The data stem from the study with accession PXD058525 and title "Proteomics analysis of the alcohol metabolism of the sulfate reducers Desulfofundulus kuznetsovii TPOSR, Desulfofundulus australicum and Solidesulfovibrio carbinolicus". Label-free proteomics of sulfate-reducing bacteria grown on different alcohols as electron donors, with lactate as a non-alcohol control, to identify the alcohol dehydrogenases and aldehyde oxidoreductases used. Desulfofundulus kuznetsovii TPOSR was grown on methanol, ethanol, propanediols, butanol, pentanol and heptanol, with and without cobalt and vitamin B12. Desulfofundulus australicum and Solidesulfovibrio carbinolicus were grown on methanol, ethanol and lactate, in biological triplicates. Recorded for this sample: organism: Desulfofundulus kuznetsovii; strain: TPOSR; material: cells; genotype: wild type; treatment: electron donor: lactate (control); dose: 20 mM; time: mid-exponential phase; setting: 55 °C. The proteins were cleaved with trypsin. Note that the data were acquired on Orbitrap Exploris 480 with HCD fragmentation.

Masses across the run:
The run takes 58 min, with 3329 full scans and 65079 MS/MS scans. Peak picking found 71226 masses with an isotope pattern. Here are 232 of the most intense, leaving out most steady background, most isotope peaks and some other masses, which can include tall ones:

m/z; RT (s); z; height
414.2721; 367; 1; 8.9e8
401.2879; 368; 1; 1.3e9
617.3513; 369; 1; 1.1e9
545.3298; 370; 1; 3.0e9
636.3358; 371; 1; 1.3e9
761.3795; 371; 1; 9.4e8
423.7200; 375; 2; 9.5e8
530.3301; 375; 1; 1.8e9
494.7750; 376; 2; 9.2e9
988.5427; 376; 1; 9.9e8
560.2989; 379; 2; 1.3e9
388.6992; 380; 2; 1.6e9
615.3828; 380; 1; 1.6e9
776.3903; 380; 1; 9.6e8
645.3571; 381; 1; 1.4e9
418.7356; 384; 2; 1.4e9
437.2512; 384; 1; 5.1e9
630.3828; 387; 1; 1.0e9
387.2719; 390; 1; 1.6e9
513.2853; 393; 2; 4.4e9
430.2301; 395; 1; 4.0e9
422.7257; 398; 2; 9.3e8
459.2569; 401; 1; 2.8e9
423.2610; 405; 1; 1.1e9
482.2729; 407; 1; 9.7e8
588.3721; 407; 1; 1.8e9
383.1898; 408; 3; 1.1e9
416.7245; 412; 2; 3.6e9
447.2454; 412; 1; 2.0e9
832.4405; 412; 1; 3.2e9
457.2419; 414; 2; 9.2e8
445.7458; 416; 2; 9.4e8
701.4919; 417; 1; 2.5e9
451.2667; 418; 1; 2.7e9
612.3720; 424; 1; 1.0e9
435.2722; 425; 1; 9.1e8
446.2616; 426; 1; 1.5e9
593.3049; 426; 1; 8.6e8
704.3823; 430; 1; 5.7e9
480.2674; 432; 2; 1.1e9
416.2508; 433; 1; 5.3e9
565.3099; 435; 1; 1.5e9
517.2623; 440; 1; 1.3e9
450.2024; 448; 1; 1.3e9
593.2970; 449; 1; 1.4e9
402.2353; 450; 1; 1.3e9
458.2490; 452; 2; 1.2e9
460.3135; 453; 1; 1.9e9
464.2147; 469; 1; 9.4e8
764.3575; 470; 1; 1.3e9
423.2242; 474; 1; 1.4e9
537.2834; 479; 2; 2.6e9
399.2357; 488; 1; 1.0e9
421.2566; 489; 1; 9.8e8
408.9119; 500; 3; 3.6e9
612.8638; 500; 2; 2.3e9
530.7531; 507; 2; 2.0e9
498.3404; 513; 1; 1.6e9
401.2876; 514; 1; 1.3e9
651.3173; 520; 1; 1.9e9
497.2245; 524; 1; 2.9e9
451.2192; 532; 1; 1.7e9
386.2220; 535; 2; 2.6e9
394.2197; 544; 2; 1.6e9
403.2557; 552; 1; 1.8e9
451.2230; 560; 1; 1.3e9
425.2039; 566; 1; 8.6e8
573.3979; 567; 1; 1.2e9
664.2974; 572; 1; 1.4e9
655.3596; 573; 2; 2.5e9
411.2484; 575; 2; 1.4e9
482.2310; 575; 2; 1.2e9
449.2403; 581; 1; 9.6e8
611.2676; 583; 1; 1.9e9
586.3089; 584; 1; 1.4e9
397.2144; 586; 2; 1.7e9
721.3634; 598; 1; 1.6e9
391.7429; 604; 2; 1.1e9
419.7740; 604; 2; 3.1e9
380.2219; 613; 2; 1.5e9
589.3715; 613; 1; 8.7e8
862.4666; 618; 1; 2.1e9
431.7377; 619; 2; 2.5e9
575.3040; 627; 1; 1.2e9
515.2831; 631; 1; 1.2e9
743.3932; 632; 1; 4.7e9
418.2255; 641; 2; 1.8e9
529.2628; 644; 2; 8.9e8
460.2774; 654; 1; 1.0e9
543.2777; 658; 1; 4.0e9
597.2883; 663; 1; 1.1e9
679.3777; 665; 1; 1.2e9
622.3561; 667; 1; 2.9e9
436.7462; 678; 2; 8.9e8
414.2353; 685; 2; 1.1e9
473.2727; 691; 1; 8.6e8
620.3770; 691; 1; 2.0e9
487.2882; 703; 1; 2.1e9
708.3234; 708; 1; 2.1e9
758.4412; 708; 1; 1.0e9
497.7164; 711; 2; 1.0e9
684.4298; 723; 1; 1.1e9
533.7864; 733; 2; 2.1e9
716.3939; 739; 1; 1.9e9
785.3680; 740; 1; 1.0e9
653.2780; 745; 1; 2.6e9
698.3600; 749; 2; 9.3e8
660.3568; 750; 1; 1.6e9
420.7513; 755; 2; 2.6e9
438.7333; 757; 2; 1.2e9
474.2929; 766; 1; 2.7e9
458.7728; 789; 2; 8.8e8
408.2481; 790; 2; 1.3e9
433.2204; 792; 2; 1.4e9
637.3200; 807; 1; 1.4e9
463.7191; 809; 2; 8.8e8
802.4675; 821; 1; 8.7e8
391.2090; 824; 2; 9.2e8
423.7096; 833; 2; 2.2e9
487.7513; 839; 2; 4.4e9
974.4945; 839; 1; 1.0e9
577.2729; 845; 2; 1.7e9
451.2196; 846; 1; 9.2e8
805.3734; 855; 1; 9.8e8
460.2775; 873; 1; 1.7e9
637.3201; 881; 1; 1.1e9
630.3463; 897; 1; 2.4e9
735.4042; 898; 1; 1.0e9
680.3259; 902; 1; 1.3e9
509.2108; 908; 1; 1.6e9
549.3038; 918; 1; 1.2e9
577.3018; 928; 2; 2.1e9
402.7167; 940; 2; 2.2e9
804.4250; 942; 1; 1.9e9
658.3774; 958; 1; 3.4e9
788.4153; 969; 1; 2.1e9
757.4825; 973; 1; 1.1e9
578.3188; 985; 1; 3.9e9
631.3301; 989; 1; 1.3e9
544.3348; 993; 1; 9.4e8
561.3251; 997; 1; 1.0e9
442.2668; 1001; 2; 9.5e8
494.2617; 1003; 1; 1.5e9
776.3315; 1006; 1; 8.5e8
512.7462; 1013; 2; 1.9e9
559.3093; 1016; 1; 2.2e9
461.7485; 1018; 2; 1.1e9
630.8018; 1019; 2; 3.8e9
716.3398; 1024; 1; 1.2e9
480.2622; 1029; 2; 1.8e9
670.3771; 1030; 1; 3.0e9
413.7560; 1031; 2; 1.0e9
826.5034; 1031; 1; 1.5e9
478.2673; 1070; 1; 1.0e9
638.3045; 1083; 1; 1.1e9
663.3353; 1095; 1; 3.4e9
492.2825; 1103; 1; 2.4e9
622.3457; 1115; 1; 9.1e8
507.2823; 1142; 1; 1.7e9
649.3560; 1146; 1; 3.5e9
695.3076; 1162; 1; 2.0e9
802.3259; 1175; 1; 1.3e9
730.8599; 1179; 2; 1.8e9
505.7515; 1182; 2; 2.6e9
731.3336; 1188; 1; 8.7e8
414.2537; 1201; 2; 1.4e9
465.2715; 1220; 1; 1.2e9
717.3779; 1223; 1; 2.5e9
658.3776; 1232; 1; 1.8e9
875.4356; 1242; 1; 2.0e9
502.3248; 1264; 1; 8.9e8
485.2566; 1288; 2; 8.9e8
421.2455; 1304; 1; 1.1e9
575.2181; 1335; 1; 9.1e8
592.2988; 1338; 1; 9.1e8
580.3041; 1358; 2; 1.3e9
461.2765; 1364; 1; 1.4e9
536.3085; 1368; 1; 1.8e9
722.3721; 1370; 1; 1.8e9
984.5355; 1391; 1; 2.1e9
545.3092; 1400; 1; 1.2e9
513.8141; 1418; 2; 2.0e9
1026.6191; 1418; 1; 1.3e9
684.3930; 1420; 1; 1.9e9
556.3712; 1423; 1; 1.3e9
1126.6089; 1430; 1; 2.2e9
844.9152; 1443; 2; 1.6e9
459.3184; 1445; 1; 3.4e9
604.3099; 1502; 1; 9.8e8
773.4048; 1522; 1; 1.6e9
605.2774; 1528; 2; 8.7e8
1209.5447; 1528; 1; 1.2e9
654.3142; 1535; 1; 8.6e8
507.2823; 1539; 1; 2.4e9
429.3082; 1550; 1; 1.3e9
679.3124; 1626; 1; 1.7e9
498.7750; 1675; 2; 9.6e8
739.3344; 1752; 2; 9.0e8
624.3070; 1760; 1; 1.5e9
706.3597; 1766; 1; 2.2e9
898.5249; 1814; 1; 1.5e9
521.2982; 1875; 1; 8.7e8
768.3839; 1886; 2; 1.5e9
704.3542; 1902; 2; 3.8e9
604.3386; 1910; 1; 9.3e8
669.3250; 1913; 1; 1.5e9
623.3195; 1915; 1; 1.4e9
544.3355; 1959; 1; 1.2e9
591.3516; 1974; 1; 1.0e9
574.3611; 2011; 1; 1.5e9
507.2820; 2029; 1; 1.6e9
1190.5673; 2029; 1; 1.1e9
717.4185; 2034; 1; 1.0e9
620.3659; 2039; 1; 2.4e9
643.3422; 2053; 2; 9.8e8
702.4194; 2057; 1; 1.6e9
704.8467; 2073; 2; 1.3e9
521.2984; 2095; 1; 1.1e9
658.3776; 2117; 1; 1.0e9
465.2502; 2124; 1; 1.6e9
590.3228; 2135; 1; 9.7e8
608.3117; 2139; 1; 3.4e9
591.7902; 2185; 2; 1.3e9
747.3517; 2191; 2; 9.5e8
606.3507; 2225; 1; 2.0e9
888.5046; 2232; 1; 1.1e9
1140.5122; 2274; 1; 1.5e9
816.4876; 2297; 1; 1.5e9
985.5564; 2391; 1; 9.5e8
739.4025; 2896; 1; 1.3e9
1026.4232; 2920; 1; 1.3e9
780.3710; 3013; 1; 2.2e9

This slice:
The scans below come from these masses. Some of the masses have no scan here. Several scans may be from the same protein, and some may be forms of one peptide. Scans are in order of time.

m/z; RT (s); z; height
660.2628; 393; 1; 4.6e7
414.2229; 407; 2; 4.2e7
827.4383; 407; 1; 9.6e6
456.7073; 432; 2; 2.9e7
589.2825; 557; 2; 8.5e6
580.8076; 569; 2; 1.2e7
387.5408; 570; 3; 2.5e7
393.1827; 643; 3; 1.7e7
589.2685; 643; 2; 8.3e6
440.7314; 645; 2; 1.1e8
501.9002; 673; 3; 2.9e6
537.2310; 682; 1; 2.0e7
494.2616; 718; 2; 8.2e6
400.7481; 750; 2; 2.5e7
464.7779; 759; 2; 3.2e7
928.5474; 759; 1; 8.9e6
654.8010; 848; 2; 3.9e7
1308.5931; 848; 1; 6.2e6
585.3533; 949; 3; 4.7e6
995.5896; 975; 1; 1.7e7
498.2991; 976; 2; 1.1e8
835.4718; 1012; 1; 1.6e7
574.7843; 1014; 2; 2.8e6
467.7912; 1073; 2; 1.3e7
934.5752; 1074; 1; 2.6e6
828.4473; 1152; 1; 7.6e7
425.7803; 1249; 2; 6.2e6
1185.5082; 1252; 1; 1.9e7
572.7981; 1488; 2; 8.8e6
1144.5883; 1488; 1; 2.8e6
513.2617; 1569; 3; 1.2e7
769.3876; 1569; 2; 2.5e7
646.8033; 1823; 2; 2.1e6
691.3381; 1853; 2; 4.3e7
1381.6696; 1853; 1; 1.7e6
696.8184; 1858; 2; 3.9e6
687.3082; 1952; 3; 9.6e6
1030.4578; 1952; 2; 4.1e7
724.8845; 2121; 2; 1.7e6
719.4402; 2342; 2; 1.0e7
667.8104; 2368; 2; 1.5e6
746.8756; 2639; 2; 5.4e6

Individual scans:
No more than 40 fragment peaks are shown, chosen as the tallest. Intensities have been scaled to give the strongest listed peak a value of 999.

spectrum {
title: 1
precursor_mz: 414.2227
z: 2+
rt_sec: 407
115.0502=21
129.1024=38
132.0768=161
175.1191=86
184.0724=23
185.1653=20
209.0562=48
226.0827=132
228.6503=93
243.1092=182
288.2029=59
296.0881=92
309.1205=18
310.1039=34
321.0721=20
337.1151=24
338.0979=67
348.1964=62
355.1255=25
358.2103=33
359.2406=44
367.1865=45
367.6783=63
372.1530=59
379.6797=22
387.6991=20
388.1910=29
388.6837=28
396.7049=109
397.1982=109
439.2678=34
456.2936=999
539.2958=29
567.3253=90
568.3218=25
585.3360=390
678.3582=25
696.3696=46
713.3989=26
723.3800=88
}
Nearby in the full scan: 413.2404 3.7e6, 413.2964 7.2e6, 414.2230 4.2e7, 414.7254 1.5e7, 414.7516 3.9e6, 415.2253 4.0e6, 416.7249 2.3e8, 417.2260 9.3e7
ID: NQEPALR
Reliability: 0.99
Other contenders: n/a
Annotated peaks: 456.2936 [y4]; 585.3360 [y5]; 243.1092 [b2]; 226.0827 [b2-NH3]; 228.6503 [y4++]; 567.3253 [y5-H2O]; 175.1191 [y1]; 348.1964 [y6-H2O++]; 288.2029 [y2]; 372.1530 [b3]; 696.3696 [y6-NH3]; 359.2406 [y3]; 439.2678 [y4-NH3]; 713.3989 [y6]; 355.1255 [b3-NH3]

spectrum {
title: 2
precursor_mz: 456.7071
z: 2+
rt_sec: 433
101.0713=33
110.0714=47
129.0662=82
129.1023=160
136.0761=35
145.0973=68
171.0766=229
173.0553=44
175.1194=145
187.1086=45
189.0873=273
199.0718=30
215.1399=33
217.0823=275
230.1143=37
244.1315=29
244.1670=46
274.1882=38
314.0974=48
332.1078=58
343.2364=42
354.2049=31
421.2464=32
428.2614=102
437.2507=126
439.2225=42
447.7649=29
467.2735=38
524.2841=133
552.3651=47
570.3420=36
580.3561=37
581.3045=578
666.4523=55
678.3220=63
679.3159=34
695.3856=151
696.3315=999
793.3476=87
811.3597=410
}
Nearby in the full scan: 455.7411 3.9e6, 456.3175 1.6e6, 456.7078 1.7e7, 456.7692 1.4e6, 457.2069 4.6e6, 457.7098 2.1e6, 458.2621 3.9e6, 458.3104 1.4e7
ID: TDDGSYVR
Reliability: 0.99
Other contenders: n/a
Annotated peaks: 696.3315 [y6]; 581.3045 [y5]; 811.3597 [y7]; 217.0823 [b2]; 189.0873 [a2]; 175.1194 [y1]; 524.2841 [y4]; 437.2507 [y3]; 793.3476 [y7-H2O]; 678.3220 [y6-H2O]; 332.1078 [b3]; 314.0974 [b3-H2O]; 173.0553 [internal DG]; 274.1882 [y2]; 136.0761 [imm Y]; 199.0718 [b2-H2O]

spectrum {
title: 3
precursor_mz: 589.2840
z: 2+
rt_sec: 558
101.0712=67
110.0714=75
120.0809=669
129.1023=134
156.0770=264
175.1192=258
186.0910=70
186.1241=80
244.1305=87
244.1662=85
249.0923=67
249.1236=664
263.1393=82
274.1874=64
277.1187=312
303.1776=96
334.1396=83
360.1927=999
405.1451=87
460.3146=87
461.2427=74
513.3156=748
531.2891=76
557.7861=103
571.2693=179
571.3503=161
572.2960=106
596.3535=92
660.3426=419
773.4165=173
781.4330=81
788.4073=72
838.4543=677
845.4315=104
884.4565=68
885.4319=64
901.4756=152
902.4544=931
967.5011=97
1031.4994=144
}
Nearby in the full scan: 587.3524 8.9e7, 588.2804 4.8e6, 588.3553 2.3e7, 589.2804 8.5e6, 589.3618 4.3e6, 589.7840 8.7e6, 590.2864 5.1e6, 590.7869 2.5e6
ID: M(+15.99)EQIEQEVR
Reliability: 0.99
Other contenders: n/a
Annotated peaks: 175.1192 [y1]; 773.4165 [y6]; 901.4756 [y7]; 405.1451 [b3]; 531.2891 [y4]; 884.4565 [y7-NH3]; 101.0712 [imm Q]; 249.0923 [a2]; 274.1874 [y2]

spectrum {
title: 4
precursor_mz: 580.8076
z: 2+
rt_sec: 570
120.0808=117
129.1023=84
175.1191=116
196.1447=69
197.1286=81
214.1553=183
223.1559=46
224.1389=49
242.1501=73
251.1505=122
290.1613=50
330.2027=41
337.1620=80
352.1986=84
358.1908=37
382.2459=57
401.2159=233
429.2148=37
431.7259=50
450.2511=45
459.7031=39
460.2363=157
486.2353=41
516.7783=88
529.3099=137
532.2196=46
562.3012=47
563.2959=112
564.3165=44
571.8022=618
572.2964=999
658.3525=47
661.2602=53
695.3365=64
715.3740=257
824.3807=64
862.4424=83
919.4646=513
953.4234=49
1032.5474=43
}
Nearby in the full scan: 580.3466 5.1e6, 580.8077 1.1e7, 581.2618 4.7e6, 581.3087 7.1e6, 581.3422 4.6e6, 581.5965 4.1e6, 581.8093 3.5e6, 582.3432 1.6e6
ID: QLGFGEKPER
Reliability: 0.99
Other contenders: n/a
Annotated peaks: 572.2964 [prec-NH3++]; 571.8022 [prec-H2O++]; 919.4646 [y8]; 715.3740 [y6]; 401.2159 [y3]; 214.1553 [a2]; 460.2363 [y8++]; 529.3099 [y4]; 120.0808 [imm F]; 175.1191 [y1]; 516.7783 [y9++]; 862.4424 [y7]; 242.1501 [b2]; 431.7259 [y7++]; 224.1389 [b2-H2O]; 658.3525 [y5]; 1032.5474 [y9]; 486.2353 [b5-NH3]; 429.2148 [b4-NH3]; 358.1908 [y6++]

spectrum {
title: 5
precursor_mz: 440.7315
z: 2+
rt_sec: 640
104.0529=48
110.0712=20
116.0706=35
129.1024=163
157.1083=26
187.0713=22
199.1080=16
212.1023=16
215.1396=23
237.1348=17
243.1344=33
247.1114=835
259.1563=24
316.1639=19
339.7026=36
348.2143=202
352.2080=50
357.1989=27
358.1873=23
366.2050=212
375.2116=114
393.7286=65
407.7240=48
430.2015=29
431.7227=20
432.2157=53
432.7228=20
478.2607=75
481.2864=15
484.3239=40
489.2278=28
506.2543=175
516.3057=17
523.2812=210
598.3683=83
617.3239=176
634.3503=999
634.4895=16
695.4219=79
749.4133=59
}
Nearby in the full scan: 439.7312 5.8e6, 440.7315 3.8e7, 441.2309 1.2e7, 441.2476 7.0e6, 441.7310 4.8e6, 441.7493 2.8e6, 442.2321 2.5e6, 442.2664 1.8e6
ID: RFAMKPM
Reliability: 0.80
Other contenders: n/a
Annotated peaks: 634.3503 [b5]; 247.1114 [y2]; 366.2050 [b6++]; 617.3239 [b5-NH3]; 506.2543 [b4]; 375.2116 [b3]; 478.2607 [a4]; 432.2157 [prec-NH3++]; 104.0529 [imm M]; 489.2278 [b4-NH3]; 357.1989 [y3-H2O]; 358.1873 [b3-NH3]; 431.7227 [prec-H2O++]

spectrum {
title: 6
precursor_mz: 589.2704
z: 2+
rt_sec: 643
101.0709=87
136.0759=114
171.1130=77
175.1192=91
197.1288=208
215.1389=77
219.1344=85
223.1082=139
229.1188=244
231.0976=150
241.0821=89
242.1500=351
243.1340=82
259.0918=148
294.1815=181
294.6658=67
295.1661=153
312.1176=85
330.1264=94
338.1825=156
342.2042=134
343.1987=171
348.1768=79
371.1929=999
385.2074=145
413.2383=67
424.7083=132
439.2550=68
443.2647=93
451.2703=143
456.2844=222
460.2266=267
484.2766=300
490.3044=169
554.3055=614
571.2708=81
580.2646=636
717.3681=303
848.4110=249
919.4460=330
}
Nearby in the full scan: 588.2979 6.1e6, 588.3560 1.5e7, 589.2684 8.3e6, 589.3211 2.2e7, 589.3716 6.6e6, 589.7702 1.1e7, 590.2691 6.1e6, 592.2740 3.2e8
ID: EEAMEHIYR
Reliability: 0.99
Other contenders: n/a
Annotated peaks: 580.2646 [prec-H2O++]; 919.4460 [y7]; 717.3681 [y5]; 460.2266 [y7++]; 848.4110 [y6]; 338.1825 [y2]; 231.0976 [a2]; 259.0918 [b2]; 451.2703 [y3]; 424.7083 [y6++]; 136.0759 [imm Y]; 330.1264 [b3]; 175.1192 [y1]; 241.0821 [b2-H2O]; 312.1176 [b3-H2O]; 294.6658 [y4++]

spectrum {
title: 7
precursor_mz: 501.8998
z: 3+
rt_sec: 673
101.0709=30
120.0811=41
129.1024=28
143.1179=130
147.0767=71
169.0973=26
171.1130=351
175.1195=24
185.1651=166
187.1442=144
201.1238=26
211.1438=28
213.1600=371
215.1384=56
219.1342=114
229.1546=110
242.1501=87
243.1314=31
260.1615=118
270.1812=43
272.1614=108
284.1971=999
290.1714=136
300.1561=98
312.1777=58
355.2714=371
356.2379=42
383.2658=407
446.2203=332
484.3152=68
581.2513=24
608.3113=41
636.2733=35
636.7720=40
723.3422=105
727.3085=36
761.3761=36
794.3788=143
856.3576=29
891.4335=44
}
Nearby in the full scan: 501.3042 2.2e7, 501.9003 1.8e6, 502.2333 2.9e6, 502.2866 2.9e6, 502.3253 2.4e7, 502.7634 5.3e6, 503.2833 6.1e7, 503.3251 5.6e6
ID: TLQTGFENADDHR
Reliability: 0.80
Other contenders: n/a
Annotated peaks: 187.1442 [a2]; 312.1777 [y2]; 215.1384 [b2]; 891.4335 [b8]; 120.0811 [imm F]; 636.7720 [y11-NH3++]; 727.3085 [y6]; 636.2733 [y11-H2O++]; 101.0709 [imm Q]; 856.3576 [y7]; 581.2513 [y10++]; 175.1195 [y1]

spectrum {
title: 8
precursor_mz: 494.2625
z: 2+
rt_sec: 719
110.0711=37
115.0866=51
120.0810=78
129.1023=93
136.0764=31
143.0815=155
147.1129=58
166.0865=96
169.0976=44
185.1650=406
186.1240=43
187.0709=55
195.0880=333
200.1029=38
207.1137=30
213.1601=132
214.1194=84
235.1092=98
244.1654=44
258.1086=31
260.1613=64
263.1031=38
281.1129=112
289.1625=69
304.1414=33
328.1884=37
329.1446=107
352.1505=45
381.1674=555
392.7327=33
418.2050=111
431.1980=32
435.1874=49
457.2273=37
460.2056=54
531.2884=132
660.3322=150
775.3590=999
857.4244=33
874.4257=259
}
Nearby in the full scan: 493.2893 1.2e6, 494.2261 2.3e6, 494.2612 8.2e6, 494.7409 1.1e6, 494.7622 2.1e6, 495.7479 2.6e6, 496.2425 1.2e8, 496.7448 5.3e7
ID: IVDELEGGR
Reliability: 0.95
Other contenders: n/a
Annotated peaks: 775.3590 [y7]; 185.1650 [a2]; 874.4257 [y8]; 660.3322 [y6]; 213.1601 [b2]; 531.2884 [y5]; 418.2050 [y4]; 289.1625 [y3]; 187.0709 [internal EG]; 457.2273 [b4]; 328.1884 [b3]

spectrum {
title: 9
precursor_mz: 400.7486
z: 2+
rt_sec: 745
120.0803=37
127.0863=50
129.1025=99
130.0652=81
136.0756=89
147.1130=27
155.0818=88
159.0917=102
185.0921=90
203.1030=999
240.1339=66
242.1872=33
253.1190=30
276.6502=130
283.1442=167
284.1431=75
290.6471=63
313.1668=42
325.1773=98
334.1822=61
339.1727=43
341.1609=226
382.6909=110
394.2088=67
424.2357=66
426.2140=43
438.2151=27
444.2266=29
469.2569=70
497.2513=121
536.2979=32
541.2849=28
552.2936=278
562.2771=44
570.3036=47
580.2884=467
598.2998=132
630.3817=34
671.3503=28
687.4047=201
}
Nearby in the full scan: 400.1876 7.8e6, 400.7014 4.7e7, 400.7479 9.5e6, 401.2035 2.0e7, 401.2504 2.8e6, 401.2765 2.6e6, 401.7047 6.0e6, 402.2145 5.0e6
ID: LGQELIK
Reliability: 0.60
Other contenders: n/a
Annotated peaks: 687.4047 [y6]; 129.1025 [y1-H2O]; 630.3817 [y5]; 242.1872 [y2-H2O]; 147.1130 [y1]

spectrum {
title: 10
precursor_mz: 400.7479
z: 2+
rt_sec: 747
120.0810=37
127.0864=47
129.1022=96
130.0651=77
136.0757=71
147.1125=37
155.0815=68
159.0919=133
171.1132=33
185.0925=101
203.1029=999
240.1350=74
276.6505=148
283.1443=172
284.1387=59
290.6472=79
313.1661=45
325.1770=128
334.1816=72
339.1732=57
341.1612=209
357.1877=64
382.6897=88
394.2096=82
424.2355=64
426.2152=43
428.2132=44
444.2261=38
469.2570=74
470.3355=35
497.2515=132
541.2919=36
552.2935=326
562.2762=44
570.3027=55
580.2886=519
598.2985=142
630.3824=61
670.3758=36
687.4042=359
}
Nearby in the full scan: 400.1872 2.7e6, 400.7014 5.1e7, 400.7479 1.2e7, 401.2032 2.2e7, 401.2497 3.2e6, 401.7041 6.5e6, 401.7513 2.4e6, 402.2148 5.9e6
ID: LGQELIK
Reliability: 0.80
Other contenders: n/a
Annotated peaks: 687.4042 [y6]; 129.1022 [y1-H2O]; 630.3824 [y5]; 428.2132 [b4]; 147.1125 [y1]; 670.3758 [y6-NH3]; 541.2919 [b5]; 171.1132 [b2]

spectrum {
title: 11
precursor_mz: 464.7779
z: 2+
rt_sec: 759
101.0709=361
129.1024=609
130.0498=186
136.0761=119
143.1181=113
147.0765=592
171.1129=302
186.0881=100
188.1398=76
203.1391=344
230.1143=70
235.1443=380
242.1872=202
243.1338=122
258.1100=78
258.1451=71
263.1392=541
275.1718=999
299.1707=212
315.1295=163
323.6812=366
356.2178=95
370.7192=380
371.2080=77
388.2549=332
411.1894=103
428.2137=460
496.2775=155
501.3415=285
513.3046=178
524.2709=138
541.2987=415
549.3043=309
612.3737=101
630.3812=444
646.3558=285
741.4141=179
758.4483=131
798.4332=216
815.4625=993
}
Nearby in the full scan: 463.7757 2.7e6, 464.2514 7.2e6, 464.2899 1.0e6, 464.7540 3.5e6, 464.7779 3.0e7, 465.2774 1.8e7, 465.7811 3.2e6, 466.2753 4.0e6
ID: LGQELIKQ
Reliability: 0.99
Other contenders: n/a
Annotated peaks: 275.1718 [y2]; 815.4625 [y7]; 147.0765 [y1]; 428.2137 [b4]; 630.3812 [y5]; 541.2987 [b5]; 370.7192 [y6-H2O++]; 101.0709 [imm Q]; 388.2549 [y3]; 171.1129 [b2]; 501.3415 [y4]; 798.4332 [y7-NH3]; 299.1707 [b3]; 242.1872 [internal IK]; 130.0498 [y1-NH3]; 741.4141 [y6-NH3]; 513.3046 [a5]; 315.1295 [internal GQE]; 524.2709 [b5-NH3]; 758.4483 [y6]; 243.1338 [internal EL]; 143.1181 [a2]; 411.1894 [b4-NH3]; 612.3737 [y5-H2O]; 186.0881 [internal GQ]; 356.2178 [internal ELI]; 258.1100 [internal QE]; 371.2080 [y6-NH3++]; 258.1451 [y2-NH3]; 230.1143 [internal QE-CO]

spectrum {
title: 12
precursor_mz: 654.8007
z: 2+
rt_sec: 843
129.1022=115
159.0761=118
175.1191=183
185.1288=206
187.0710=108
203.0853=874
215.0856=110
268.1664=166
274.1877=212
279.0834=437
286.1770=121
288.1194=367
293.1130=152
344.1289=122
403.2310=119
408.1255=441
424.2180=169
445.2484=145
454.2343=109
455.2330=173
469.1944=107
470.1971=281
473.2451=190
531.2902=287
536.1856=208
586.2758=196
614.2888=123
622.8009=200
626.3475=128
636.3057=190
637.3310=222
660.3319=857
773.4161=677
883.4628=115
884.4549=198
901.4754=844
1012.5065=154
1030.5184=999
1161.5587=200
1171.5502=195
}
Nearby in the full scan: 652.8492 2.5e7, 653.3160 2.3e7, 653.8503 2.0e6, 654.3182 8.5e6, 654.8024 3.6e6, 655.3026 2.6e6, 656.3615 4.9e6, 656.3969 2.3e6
Against scan 3, the neutral mass is about 131.03 Da heavier. Shared peaks include scan 3's y1, y2, y4, y6 and y7. Shifted by that mass: scan 3's b3 to 536.1856 (b4 here).
ID: M(+15.99)MEQIEQEVR
Reliability: 0.95
Other contenders: n/a
Annotated peaks: 1030.5184 [y8]; 660.3319 [y5]; 901.4754 [y7]; 773.4161 [y6]; 408.1255 [b3]; 279.0834 [b2]; 531.2902 [y4]; 274.1877 [y2]; 536.1856 [b4]; 622.8009 [prec-CH4SO++]; 1161.5587 [y9]; 884.4549 [y7-NH3]; 175.1191 [y1]; 1012.5065 [y8-H2O]; 344.1289 [b3-CH4SO]; 403.2310 [y3]; 883.4628 [y7-H2O]; 215.0856 [b2-CH4SO]

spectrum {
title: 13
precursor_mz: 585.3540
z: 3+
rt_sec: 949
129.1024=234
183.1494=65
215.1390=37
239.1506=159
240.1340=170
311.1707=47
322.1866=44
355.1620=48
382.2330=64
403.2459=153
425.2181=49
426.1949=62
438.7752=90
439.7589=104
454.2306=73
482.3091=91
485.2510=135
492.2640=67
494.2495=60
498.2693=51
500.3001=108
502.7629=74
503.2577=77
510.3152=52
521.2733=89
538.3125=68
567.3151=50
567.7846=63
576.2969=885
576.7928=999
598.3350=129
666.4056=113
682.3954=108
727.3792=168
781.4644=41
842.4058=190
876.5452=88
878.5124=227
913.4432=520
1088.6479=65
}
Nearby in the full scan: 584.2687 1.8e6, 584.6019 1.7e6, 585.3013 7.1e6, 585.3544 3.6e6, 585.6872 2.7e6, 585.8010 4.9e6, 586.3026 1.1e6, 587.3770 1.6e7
ID: RGPNIKPLPVAEPLPR
Reliability: 0.99
Other contenders: n/a
Annotated peaks: 878.5124 [y8]; 666.4056 [b6]; 682.3954 [y6]; 439.7589 [y8++]; 482.3091 [y4]; 438.7752 [b8++]; 876.5452 [b8]; 538.3125 [b5]; 1088.6479 [y10]; 382.2330 [b7++]; 510.3152 [a5]; 781.4644 [y7]

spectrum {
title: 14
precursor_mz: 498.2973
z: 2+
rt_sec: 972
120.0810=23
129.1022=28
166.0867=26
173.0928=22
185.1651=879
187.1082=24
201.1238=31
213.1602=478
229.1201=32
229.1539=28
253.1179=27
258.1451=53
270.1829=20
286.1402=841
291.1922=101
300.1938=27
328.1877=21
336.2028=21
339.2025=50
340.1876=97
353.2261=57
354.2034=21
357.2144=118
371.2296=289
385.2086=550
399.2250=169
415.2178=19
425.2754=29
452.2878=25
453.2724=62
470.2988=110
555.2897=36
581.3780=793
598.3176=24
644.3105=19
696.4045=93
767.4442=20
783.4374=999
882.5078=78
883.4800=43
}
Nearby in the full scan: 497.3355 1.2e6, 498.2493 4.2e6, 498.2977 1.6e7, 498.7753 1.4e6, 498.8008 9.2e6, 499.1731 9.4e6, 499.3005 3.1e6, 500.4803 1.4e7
ID: LVSDPVRPI
Reliability: 0.98
Other contenders: n/a
Annotated peaks: 783.4374 [y7]; 185.1651 [a2]; 581.3780 [y5]; 213.1602 [b2]; 291.1922 [y5++]; 696.4045 [y6]; 882.5078 [y8]; 229.1539 [y2]; 300.1938 [b3]; 187.1082 [internal VS]; 767.4442 [b7]; 415.2178 [b4]

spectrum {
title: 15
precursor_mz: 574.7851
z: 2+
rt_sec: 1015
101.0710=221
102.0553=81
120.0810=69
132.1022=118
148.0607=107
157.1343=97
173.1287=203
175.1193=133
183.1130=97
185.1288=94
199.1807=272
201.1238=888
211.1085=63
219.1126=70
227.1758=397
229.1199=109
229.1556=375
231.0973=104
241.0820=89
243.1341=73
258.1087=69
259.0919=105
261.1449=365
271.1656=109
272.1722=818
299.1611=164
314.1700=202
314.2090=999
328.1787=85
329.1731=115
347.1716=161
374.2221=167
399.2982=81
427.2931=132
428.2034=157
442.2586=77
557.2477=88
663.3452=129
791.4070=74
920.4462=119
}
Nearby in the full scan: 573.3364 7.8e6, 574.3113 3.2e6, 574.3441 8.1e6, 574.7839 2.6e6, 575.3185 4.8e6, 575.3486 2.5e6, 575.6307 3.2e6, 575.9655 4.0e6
ID: EVEQYLDPR
Reliability: 0.99
Other contenders: n/a
Annotated peaks: 201.1238 [a2]; 272.1722 [y2]; 101.0710 [imm Q]; 175.1193 [y1]; 663.3452 [y5]; 920.4462 [y7]; 229.1199 [b2]; 102.0553 [a1]; 791.4070 [y6]; 211.1085 [b2-H2O]

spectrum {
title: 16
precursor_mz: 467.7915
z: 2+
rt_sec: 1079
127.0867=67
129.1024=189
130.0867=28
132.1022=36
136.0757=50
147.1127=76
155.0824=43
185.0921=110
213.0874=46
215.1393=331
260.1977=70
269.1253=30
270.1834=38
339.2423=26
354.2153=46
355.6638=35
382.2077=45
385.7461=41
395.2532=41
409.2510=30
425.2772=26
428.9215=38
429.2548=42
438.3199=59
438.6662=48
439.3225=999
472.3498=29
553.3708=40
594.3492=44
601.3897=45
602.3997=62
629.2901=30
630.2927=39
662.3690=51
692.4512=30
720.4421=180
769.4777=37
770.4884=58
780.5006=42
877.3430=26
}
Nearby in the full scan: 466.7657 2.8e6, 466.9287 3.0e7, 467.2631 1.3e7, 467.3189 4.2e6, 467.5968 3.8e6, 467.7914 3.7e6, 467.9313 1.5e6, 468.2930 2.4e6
ID: GPNIKPLPV
Reliability: 0.99
Other contenders: n/a
Annotated peaks: 215.1393 [y2]; 720.4421 [b7]; 127.0867 [a2]; 354.2153 [a4]; 382.2077 [b4]; 155.0824 [b2]; 780.5006 [y7]; 553.3708 [y5]; 692.4512 [a7]; 269.1253 [b3]; 409.2510 [b8++]; 339.2423 [internal IKP]; 425.2772 [y4]

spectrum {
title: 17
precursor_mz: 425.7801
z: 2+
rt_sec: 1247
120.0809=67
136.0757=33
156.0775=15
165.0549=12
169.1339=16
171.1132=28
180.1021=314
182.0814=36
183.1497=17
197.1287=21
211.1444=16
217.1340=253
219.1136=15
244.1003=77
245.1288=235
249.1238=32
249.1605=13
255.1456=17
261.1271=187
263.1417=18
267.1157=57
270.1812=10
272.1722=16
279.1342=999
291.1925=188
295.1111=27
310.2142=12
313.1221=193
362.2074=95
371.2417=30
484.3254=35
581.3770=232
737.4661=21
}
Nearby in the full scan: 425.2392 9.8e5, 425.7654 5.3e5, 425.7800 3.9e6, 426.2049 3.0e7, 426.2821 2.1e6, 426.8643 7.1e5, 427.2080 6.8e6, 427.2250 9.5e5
ID: LGVPLVPR
Reliability: 0.99
Other contenders: n/a
Annotated peaks: 581.3770 [y5]; 291.1925 [y5++]; 484.3254 [y4]; 371.2417 [y3]; 171.1132 [b2]; 737.4661 [y7]; 255.1456 [y2-NH3]; 272.1722 [y2]; 270.1812 [b3]

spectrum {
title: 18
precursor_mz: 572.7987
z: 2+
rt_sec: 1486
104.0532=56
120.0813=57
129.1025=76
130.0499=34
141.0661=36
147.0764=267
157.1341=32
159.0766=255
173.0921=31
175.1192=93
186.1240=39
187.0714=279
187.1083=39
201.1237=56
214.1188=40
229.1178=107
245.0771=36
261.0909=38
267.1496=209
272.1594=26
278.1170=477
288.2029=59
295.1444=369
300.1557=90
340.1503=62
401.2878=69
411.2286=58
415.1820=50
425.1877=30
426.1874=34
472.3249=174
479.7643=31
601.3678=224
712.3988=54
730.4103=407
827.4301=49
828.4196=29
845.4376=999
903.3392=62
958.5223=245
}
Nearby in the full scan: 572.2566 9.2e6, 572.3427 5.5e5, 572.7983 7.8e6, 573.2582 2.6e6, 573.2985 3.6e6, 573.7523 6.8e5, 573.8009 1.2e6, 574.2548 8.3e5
ID: DALDEEALIR
Reliability: 0.99
Other contenders: n/a
Annotated peaks: 845.4376 [y7]; 730.4103 [y6]; 187.0714 [b2]; 159.0766 [a2]; 958.5223 [y8]; 601.3678 [y5]; 472.3249 [y4]; 229.1178 [internal LD]; 175.1192 [y1]; 300.1557 [b3]; 401.2878 [y3]; 288.2029 [y2]; 201.1237 [internal LD-CO]; 712.3988 [y6-H2O]; 415.1820 [b4]; 827.4301 [y7-H2O]; 245.0771 [internal DE]; 479.7643 [y8++]; 272.1594 [a3]

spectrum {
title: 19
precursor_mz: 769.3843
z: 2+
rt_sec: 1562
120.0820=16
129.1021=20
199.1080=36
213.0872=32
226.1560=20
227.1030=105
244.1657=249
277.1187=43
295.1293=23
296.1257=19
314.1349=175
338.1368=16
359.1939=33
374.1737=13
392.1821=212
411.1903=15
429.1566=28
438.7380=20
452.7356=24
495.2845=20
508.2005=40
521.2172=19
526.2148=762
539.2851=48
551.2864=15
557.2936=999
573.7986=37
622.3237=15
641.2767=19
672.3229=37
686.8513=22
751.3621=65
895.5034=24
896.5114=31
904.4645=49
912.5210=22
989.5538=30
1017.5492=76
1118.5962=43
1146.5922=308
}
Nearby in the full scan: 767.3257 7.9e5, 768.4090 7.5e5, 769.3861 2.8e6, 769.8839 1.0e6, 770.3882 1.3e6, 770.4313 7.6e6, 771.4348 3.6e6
ID: RKDGNYGLIEPEF
Reliability: 0.90
Other contenders: n/a
Annotated peaks: 1146.5922 [b10]; 392.1821 [y3]; 1017.5492 [b9]; 904.4645 [b8]; 1118.5962 [a10]; 277.1187 [y2-H2O]; 573.7986 [b10++]; 989.5538 [a9]; 452.7356 [b8++]; 295.1293 [y2]; 686.8513 [b12++]; 120.0820 [imm F]; 622.3237 [b11++]; 374.1737 [y3-H2O]

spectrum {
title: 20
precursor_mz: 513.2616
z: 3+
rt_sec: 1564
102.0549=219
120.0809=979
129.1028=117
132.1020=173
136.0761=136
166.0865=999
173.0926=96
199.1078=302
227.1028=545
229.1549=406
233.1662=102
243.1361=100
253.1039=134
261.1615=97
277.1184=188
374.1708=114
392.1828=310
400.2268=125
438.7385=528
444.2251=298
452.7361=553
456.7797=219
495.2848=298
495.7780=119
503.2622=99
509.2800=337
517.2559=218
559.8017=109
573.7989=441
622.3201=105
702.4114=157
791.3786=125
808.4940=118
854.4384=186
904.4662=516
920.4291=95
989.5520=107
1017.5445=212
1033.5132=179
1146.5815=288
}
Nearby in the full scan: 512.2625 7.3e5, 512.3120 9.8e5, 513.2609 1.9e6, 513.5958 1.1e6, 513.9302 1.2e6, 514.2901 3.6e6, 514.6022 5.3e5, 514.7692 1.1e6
Same neutral mass as scan 19, in a different charge state and at about the same time. The peaks in common include scan 19's b8, b8++, b9, b10, b10++, b11++ and y3.
ID: RKDGNYGLIEPEF
Reliability: 0.99
Other contenders: n/a
Annotated peaks: 166.0865 [y1]; 120.0809 [imm F]; 452.7361 [b8++]; 227.1028 [internal EP]; 904.4662 [b8]; 573.7989 [b10++]; 509.2800 [b9++]; 392.1828 [y3]; 199.1078 [internal EP-CO]; 444.2251 [b8-NH3++]; 1146.5815 [b10]; 102.0549 [imm E]; 1017.5445 [b9]; 277.1184 [y2-H2O]; 136.0761 [imm Y]; 400.2268 [b3]; 791.3786 [b7]; 374.1708 [y3-H2O]; 989.5520 [a9]; 622.3201 [b11++]; 243.1361 [internal IE]

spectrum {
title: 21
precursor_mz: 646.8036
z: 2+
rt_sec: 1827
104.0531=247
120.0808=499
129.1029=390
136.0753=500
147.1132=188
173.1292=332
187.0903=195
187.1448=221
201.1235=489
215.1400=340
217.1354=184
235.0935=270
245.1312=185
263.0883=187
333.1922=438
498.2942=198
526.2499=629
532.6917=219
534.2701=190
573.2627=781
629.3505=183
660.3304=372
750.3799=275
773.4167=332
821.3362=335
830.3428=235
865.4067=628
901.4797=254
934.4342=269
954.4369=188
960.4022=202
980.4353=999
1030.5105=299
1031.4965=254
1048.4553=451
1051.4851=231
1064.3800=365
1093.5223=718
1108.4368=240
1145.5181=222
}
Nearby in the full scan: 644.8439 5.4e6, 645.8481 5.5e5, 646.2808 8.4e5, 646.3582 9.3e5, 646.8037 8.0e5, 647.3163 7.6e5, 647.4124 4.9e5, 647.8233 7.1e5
Compared with scan 12, the neutral mass is about 15.99 Da lighter. Recurring here: that scan's y5, y6, y7 and y8. Moved by the same mass: scan 12's b2 to 263.0883.
ID: MMEQIEQEVR
Reliability: 0.90
Other contenders: n/a
Annotated peaks: 660.3304 [y5]; 773.4167 [y6]; 1030.5105 [y8]; 235.0935 [a2]; 901.4797 [y7]; 104.0531 [imm M]; 263.0883 [b2]

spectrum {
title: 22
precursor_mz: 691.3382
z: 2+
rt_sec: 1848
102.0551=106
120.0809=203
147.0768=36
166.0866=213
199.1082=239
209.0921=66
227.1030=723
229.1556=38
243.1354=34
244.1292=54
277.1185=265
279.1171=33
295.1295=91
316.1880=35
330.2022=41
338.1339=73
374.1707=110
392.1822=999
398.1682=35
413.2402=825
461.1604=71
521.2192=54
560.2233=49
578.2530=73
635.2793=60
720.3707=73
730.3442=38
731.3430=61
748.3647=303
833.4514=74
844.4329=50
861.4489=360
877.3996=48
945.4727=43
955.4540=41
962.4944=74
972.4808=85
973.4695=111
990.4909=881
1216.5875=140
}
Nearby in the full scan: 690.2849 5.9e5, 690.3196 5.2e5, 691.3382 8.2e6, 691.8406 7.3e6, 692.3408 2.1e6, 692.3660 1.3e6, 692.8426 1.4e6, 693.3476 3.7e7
Relative to scan 19, this peptide measures about 156.09 Da lighter. The peaks in common include scan 19's y2 and y3. Shifted by that mass: scan 19's b8 to 748.3647 (b7 here), b9 to 861.4489 (b8 here), b10 to 990.4909 (b9 here).
ID: KDGNYGLIEPEF
Reliability: 0.99
Other contenders: n/a
Annotated peaks: 392.1822 [y3]; 990.4909 [b9]; 413.2402 [internal GLIE]; 227.1030 [b2-NH3]; 861.4489 [b8]; 748.3647 [b7]; 277.1185 [y2-H2O]; 166.0866 [y1]; 120.0809 [imm F]; 1216.5875 [b11]; 973.4695 [b9-NH3]; 374.1707 [y3-H2O]; 102.0551 [imm E]; 295.1295 [y2]; 972.4808 [b9-H2O]; 833.4514 [a8]; 962.4944 [a9]; 578.2530 [b5]; 720.3707 [a7]; 731.3430 [b7-NH3]; 635.2793 [b6]; 244.1292 [b2]; 398.1682 [b4-NH3]; 243.1354 [internal IE]

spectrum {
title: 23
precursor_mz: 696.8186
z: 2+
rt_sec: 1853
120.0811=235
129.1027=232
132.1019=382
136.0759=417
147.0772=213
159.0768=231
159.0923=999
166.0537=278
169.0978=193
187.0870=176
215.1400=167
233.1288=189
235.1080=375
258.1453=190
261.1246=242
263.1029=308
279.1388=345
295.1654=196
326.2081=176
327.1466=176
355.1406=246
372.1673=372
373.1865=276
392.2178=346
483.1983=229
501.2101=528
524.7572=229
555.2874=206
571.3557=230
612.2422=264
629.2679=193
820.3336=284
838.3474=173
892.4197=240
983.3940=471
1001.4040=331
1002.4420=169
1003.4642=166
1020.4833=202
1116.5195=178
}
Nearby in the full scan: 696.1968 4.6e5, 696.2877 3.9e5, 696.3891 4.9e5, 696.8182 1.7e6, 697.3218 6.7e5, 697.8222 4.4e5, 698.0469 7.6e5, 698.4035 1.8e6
ID: EGWQEAHYPYL
Reliability: 0.99
Other contenders: n/a
Annotated peaks: 159.0923 [imm W]; 501.2101 [b4]; 983.3940 [b8-H2O]; 136.0759 [imm Y]; 132.1019 [y1]; 372.1673 [internal GWQ]; 392.2178 [y3]; 1001.4040 [b8]; 820.3336 [b7-H2O]; 612.2422 [b5-H2O]; 355.1406 [b3-H2O]; 261.1246 [internal YP]; 892.4197 [y7]; 159.0768 [a2]; 483.1983 [b4-H2O]; 555.2874 [y4]; 1020.4833 [y8]; 295.1654 [y2]; 233.1288 [internal YP-CO]; 838.3474 [b7]

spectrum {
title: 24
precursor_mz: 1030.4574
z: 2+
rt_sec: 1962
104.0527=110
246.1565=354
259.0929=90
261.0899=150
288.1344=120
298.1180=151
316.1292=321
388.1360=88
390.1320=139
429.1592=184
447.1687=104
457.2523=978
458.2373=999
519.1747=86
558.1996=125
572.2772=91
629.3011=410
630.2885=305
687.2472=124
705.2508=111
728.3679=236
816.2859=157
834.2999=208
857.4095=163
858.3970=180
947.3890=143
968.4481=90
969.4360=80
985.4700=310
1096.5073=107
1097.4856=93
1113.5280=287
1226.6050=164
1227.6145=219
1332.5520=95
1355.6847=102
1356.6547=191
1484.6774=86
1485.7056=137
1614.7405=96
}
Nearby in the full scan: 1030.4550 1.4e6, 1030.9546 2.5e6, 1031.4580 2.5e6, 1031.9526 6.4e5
ID: EWMEEELQQEVGDPNAR
Reliability: 0.99
Other contenders: n/a
Annotated peaks: 457.2523 [y4]; 629.3011 [y6]; 246.1565 [y2]; 316.1292 [b2]; 985.4700 [y9]; 1113.5280 [y10]; 728.3679 [y7]; 1227.6145 [y11 isotope]; 834.2999 [b6]; 429.1592 [b3-H2O]; 1226.6050 [y11]; 857.4095 [y8]; 816.2859 [b6-H2O]; 298.1180 [b2-H2O]; 261.0899 [internal ME]; 947.3890 [b7]; 390.1320 [internal MEE]; 558.1996 [b4-H2O]; 687.2472 [b5-H2O]; 288.1344 [a2]; 705.2508 [b5]; 104.0527 [imm M]; 1096.5073 [y10-NH3]; 447.1687 [b3]; 1332.5520 [b10]; 572.2772 [y5]; 259.0929 [internal EE]; 968.4481 [y9-NH3]; 388.1360 [internal EEE]; 519.1747 [internal MEEE]

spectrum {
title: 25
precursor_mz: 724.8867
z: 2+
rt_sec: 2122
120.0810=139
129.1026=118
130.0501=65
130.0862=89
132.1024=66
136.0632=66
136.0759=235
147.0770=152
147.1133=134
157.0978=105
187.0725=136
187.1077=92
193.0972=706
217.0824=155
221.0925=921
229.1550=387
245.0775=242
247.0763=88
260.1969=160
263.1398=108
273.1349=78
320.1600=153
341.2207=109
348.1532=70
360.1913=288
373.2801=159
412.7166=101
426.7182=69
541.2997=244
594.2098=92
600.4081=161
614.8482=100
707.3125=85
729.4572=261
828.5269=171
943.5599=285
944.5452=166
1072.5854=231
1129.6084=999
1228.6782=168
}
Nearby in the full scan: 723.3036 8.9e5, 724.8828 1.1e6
ID: GYVGEDVENILLK
Reliability: 0.99
Other contenders: n/a
Annotated peaks: 1129.6084 [y10]; 221.0925 [b2]; 193.0972 [a2]; 943.5599 [y8]; 729.4572 [y6]; 245.0775 [internal ED]; 136.0759 [imm Y]; 1072.5854 [y9]; 828.5269 [y7]; 1228.6782 [y11]; 600.4081 [y5]; 260.1969 [y2]; 373.2801 [y3]; 217.0824 [internal ED-CO]; 320.1600 [b3]; 187.0725 [internal GE]; 147.1133 [y1]; 129.1026 [y1-H2O]; 341.2207 [internal NIL]; 263.1398 [internal YV]; 157.0978 [internal VG]; 614.8482 [y11++]; 130.0862 [y1-NH3]

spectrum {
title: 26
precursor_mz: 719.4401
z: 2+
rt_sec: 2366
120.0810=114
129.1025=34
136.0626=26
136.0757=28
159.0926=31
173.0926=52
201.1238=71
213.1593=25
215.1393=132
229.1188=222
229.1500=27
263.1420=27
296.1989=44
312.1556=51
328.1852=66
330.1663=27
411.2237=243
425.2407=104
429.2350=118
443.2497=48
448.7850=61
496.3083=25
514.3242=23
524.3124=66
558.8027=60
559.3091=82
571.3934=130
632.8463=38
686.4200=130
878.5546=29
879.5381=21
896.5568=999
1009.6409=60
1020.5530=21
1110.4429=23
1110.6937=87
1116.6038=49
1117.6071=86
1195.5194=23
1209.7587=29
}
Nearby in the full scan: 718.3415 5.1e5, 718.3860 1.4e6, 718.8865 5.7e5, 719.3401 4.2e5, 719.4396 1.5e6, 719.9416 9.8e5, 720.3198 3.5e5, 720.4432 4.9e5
ID: VEVTIPIN(+0.98)GIILR
Reliability: 0.90
Other contenders: VEVTIPLN(+0.98)GIILR (0.10)
Annotated peaks under the best match: 896.5568 [y8]; 411.2237 [b4-H2O]; 229.1188 [b2]; 215.1393 [internal TI]; 686.4200 [y6]; 571.3934 [y5]; 429.2350 [b4]; 1110.6937 [y10]; 201.1238 [a2]; 524.3124 [b5-H2O]; 328.1852 [b3]; 448.7850 [y8++]; 1009.6409 [y9]; 312.1556 [internal EVT-H2O]; 443.2497 [internal EVTI]; 1209.7587 [y11]; 330.1663 [internal EVT]; 879.5381 [y8-NH3]; 1020.5530 [b10-NH3]

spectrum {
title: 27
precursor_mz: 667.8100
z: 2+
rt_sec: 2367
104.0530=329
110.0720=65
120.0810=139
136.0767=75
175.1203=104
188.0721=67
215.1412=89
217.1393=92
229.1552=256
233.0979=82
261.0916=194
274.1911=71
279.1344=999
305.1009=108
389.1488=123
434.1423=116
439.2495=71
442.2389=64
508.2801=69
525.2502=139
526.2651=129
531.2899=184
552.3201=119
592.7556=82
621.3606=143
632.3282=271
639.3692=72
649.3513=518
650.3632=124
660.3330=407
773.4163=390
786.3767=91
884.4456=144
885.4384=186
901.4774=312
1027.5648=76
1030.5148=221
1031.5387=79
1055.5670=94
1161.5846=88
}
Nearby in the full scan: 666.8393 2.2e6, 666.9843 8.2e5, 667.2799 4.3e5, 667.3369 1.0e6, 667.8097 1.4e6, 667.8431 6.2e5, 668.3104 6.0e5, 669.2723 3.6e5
Against scan 21, the neutral mass is about 42.01 Da heavier. Shared peaks include that scan's y5, y6, y7 and y8. Shifted by that mass: that scan's b2 to 305.1009.
ID: (+42.01)-MMEQIEQEVR
Reliability: 0.99
Other contenders: n/a
Annotated peaks: 660.3330 [y5]; 773.4163 [y6]; 104.0530 [imm M]; 901.4774 [y7]; 1030.5148 [y8]; 531.2899 [y4]; 884.4456 [y7-NH3]; 389.1488 [internal MEQ]; 434.1423 [b3]; 305.1009 [b2]; 175.1203 [y1]; 274.1911 [y2]; 442.2389 [y7-H2O++]

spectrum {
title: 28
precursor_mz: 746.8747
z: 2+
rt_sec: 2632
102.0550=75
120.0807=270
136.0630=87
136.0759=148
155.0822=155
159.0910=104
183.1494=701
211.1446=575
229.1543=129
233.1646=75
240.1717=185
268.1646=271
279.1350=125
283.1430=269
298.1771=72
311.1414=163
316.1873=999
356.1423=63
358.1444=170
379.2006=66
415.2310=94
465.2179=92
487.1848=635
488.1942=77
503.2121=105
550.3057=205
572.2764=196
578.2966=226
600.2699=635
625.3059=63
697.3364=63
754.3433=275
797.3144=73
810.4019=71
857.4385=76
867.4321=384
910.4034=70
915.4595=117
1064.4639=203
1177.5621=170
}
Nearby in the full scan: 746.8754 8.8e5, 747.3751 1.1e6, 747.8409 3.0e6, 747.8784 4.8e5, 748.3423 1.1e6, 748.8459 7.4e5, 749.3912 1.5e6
ID: FYPGIPMEEIPIS
Reliability: 0.85
Other contenders: n/a
Annotated peaks: 316.1873 [y3]; 600.2699 [internal PMEEI]; 487.1848 [internal PMEE]; 268.1646 [internal PGI]; 120.0807 [imm F]; 283.1430 [a2]; 578.2966 [b5]; 550.3057 [a5]; 1064.4639 [b9]; 358.1444 [internal PME]; 1177.5621 [b10]; 311.1414 [b2]; 136.0759 [imm Y]; 915.4595 [y8]; 465.2179 [b4]; 102.0550 [imm E]; 298.1771 [y3-H2O]; 625.3059 [internal PGIPME]

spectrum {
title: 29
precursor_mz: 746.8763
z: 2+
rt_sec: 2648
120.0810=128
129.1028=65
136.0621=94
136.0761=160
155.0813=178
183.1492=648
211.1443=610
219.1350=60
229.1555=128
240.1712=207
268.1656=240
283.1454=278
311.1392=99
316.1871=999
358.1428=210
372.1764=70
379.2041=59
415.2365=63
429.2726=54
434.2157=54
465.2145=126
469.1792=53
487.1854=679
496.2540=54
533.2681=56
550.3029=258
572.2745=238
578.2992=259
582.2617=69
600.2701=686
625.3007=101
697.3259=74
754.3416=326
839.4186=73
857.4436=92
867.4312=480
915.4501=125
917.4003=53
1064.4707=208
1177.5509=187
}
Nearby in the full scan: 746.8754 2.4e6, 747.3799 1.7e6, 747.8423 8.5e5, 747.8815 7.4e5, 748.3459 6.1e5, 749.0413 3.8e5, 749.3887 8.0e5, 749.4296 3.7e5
The same precursor as scan 28 and at about the same time. Shared peaks include that scan's b2, b4, b5, b9, b10, y3 and y8.
ID: FYPGIPMEEIPIS
Reliability: 0.99
Other contenders: n/a
Annotated peaks: 316.1871 [y3]; 600.2701 [internal PMEEI]; 487.1854 [internal PMEE]; 283.1454 [a2]; 578.2992 [b5]; 550.3029 [a5]; 268.1656 [internal PGI]; 358.1428 [internal PME]; 1064.4707 [b9]; 1177.5509 [b10]; 136.0761 [imm Y]; 120.0810 [imm F]; 465.2145 [b4]; 915.4501 [y8]; 625.3007 [internal PGIPME]; 311.1392 [b2]; 697.3259 [internal PMEEIP]; 372.1764 [internal EEI]; 219.1350 [y2]; 429.2726 [y4]

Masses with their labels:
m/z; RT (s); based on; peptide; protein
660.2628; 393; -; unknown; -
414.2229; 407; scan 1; NQEPALR; Maltodextrin phosphorylase (A0A1M6AL29)
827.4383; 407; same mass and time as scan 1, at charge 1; NQEPALR; Maltodextrin phosphorylase (A0A1M6AL29)
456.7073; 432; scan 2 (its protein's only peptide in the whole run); TDDGSYVR; Ferredoxin--NADP+ reductase (A0A1M6I5J4) (rests on one peptide)
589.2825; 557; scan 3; M(+15.99)EQIEQEVR; proA
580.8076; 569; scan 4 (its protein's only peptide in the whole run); QLGFGEKPER; rplC (rests on one peptide)
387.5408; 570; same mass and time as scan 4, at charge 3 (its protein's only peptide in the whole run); QLGFGEKPER; rplC (rests on one peptide)
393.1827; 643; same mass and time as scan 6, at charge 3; EEAMEHIYR; proA
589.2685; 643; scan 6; EEAMEHIYR; proA
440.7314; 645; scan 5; RFAMKPM (uncertain); hpf, if the peptide is right
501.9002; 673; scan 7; TLQTGFENADDHR (uncertain); Aconitase (A0A1M6G4Z4), if the peptide is right
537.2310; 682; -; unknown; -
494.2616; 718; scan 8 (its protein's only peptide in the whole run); IVDELEGGR; Deoxyguanosinetriphosphate triphosphohydrolase-like protein (A0A1M6A687) (rests on one peptide)
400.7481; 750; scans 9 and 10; LGQELIK (uncertain); Maltodextrin phosphorylase (A0A1M6AL29), if the peptide is right
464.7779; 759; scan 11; LGQELIKQ; Maltodextrin phosphorylase (A0A1M6AL29)
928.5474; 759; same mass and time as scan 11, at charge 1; LGQELIKQ; Maltodextrin phosphorylase (A0A1M6AL29)
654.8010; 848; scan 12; M(+15.99)MEQIEQEVR; proA
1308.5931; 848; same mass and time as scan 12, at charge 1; M(+15.99)MEQIEQEVR; proA
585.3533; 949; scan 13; RGPNIKPLPVAEPLPR; Aconitase (A0A1M6G4Z4)
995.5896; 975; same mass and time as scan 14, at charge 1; LVSDPVRPI; Maltodextrin phosphorylase (A0A1M6AL29)
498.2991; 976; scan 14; LVSDPVRPI; Maltodextrin phosphorylase (A0A1M6AL29)
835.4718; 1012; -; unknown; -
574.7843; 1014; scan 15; EVEQYLDPR; Maltodextrin phosphorylase (A0A1M6AL29)
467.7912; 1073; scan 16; GPNIKPLPV; Aconitase (A0A1M6G4Z4)
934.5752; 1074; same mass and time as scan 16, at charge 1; GPNIKPLPV; Aconitase (A0A1M6G4Z4)
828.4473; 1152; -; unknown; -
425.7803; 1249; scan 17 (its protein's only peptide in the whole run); LGVPLVPR; Putative SAM-dependent methyltransferase (A0A1M6BN23) (rests on one peptide)
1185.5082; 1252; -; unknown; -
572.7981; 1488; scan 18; DALDEEALIR; clpX
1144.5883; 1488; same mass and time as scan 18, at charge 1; DALDEEALIR; clpX
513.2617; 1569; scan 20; RKDGNYGLIEPEF; hpf
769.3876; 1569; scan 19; RKDGNYGLIEPEF; hpf
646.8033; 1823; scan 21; MMEQIEQEVR; proA
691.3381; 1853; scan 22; KDGNYGLIEPEF; hpf
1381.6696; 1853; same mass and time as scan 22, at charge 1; KDGNYGLIEPEF; hpf
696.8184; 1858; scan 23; EGWQEAHYPYL; Maltodextrin phosphorylase (A0A1M6AL29)
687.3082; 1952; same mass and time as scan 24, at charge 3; EWMEEELQQEVGDPNAR; Fe-S oxidoreductase (A0A1M6JQL7)
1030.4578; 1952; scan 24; EWMEEELQQEVGDPNAR; Fe-S oxidoreductase (A0A1M6JQL7)
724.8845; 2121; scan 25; GYVGEDVENILLK; clpX
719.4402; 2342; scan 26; VEVTIPIN(+0.98)GIILR; hpf
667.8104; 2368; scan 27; (+42.01)-MMEQIEQEVR; proA
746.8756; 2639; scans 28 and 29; FYPGIPMEEIPIS; a variant or close relative of Maltodextrin phosphorylase (A0A1M6AL29)

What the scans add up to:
- Scans 1, 11, 14, 15, 23, 28 and 29: 6 peptides of Maltodextrin phosphorylase (SAMN02745219_00188, A0A1M6AL29, Desulfofundulus thermosubterraneus) or of its close relatives. Scans 9 and 10 may belong here too.
- Scans 3, 6, 12, 21 and 27: 3 peptides of Gamma-glutamyl phosphate reductase (proA, A0A1M6FHS5, Desulfofundulus thermosubterraneus). These scans cover residues 1-10 and 330-338 of its 420 residues.
- Scans 13 and 16: 2 peptides of Aconitase (SAMN02745219_01632, A0A1M6G4Z4, Desulfofundulus thermosubterraneus). These scans cover residues 448-463 of its 640 residues. Scan 7 may belong here too.
- Scans 18 and 25: 2 peptides of ATP-dependent Clp protease ATP-binding subunit ClpX (clpX, A0A1M6IYF7, Desulfofundulus thermosubterraneus). These scans cover residues 146-158 and 307-316 of its 416 residues.
- Scans 19, 20, 22 and 26: 3 peptides of Ribosome hibernation promoting factor (hpf, A0A1M6BYM2, Desulfofundulus thermosubterraneus). These scans cover residues 50-62 and 161-173 of its 173 residues. Scan 5 may belong here too.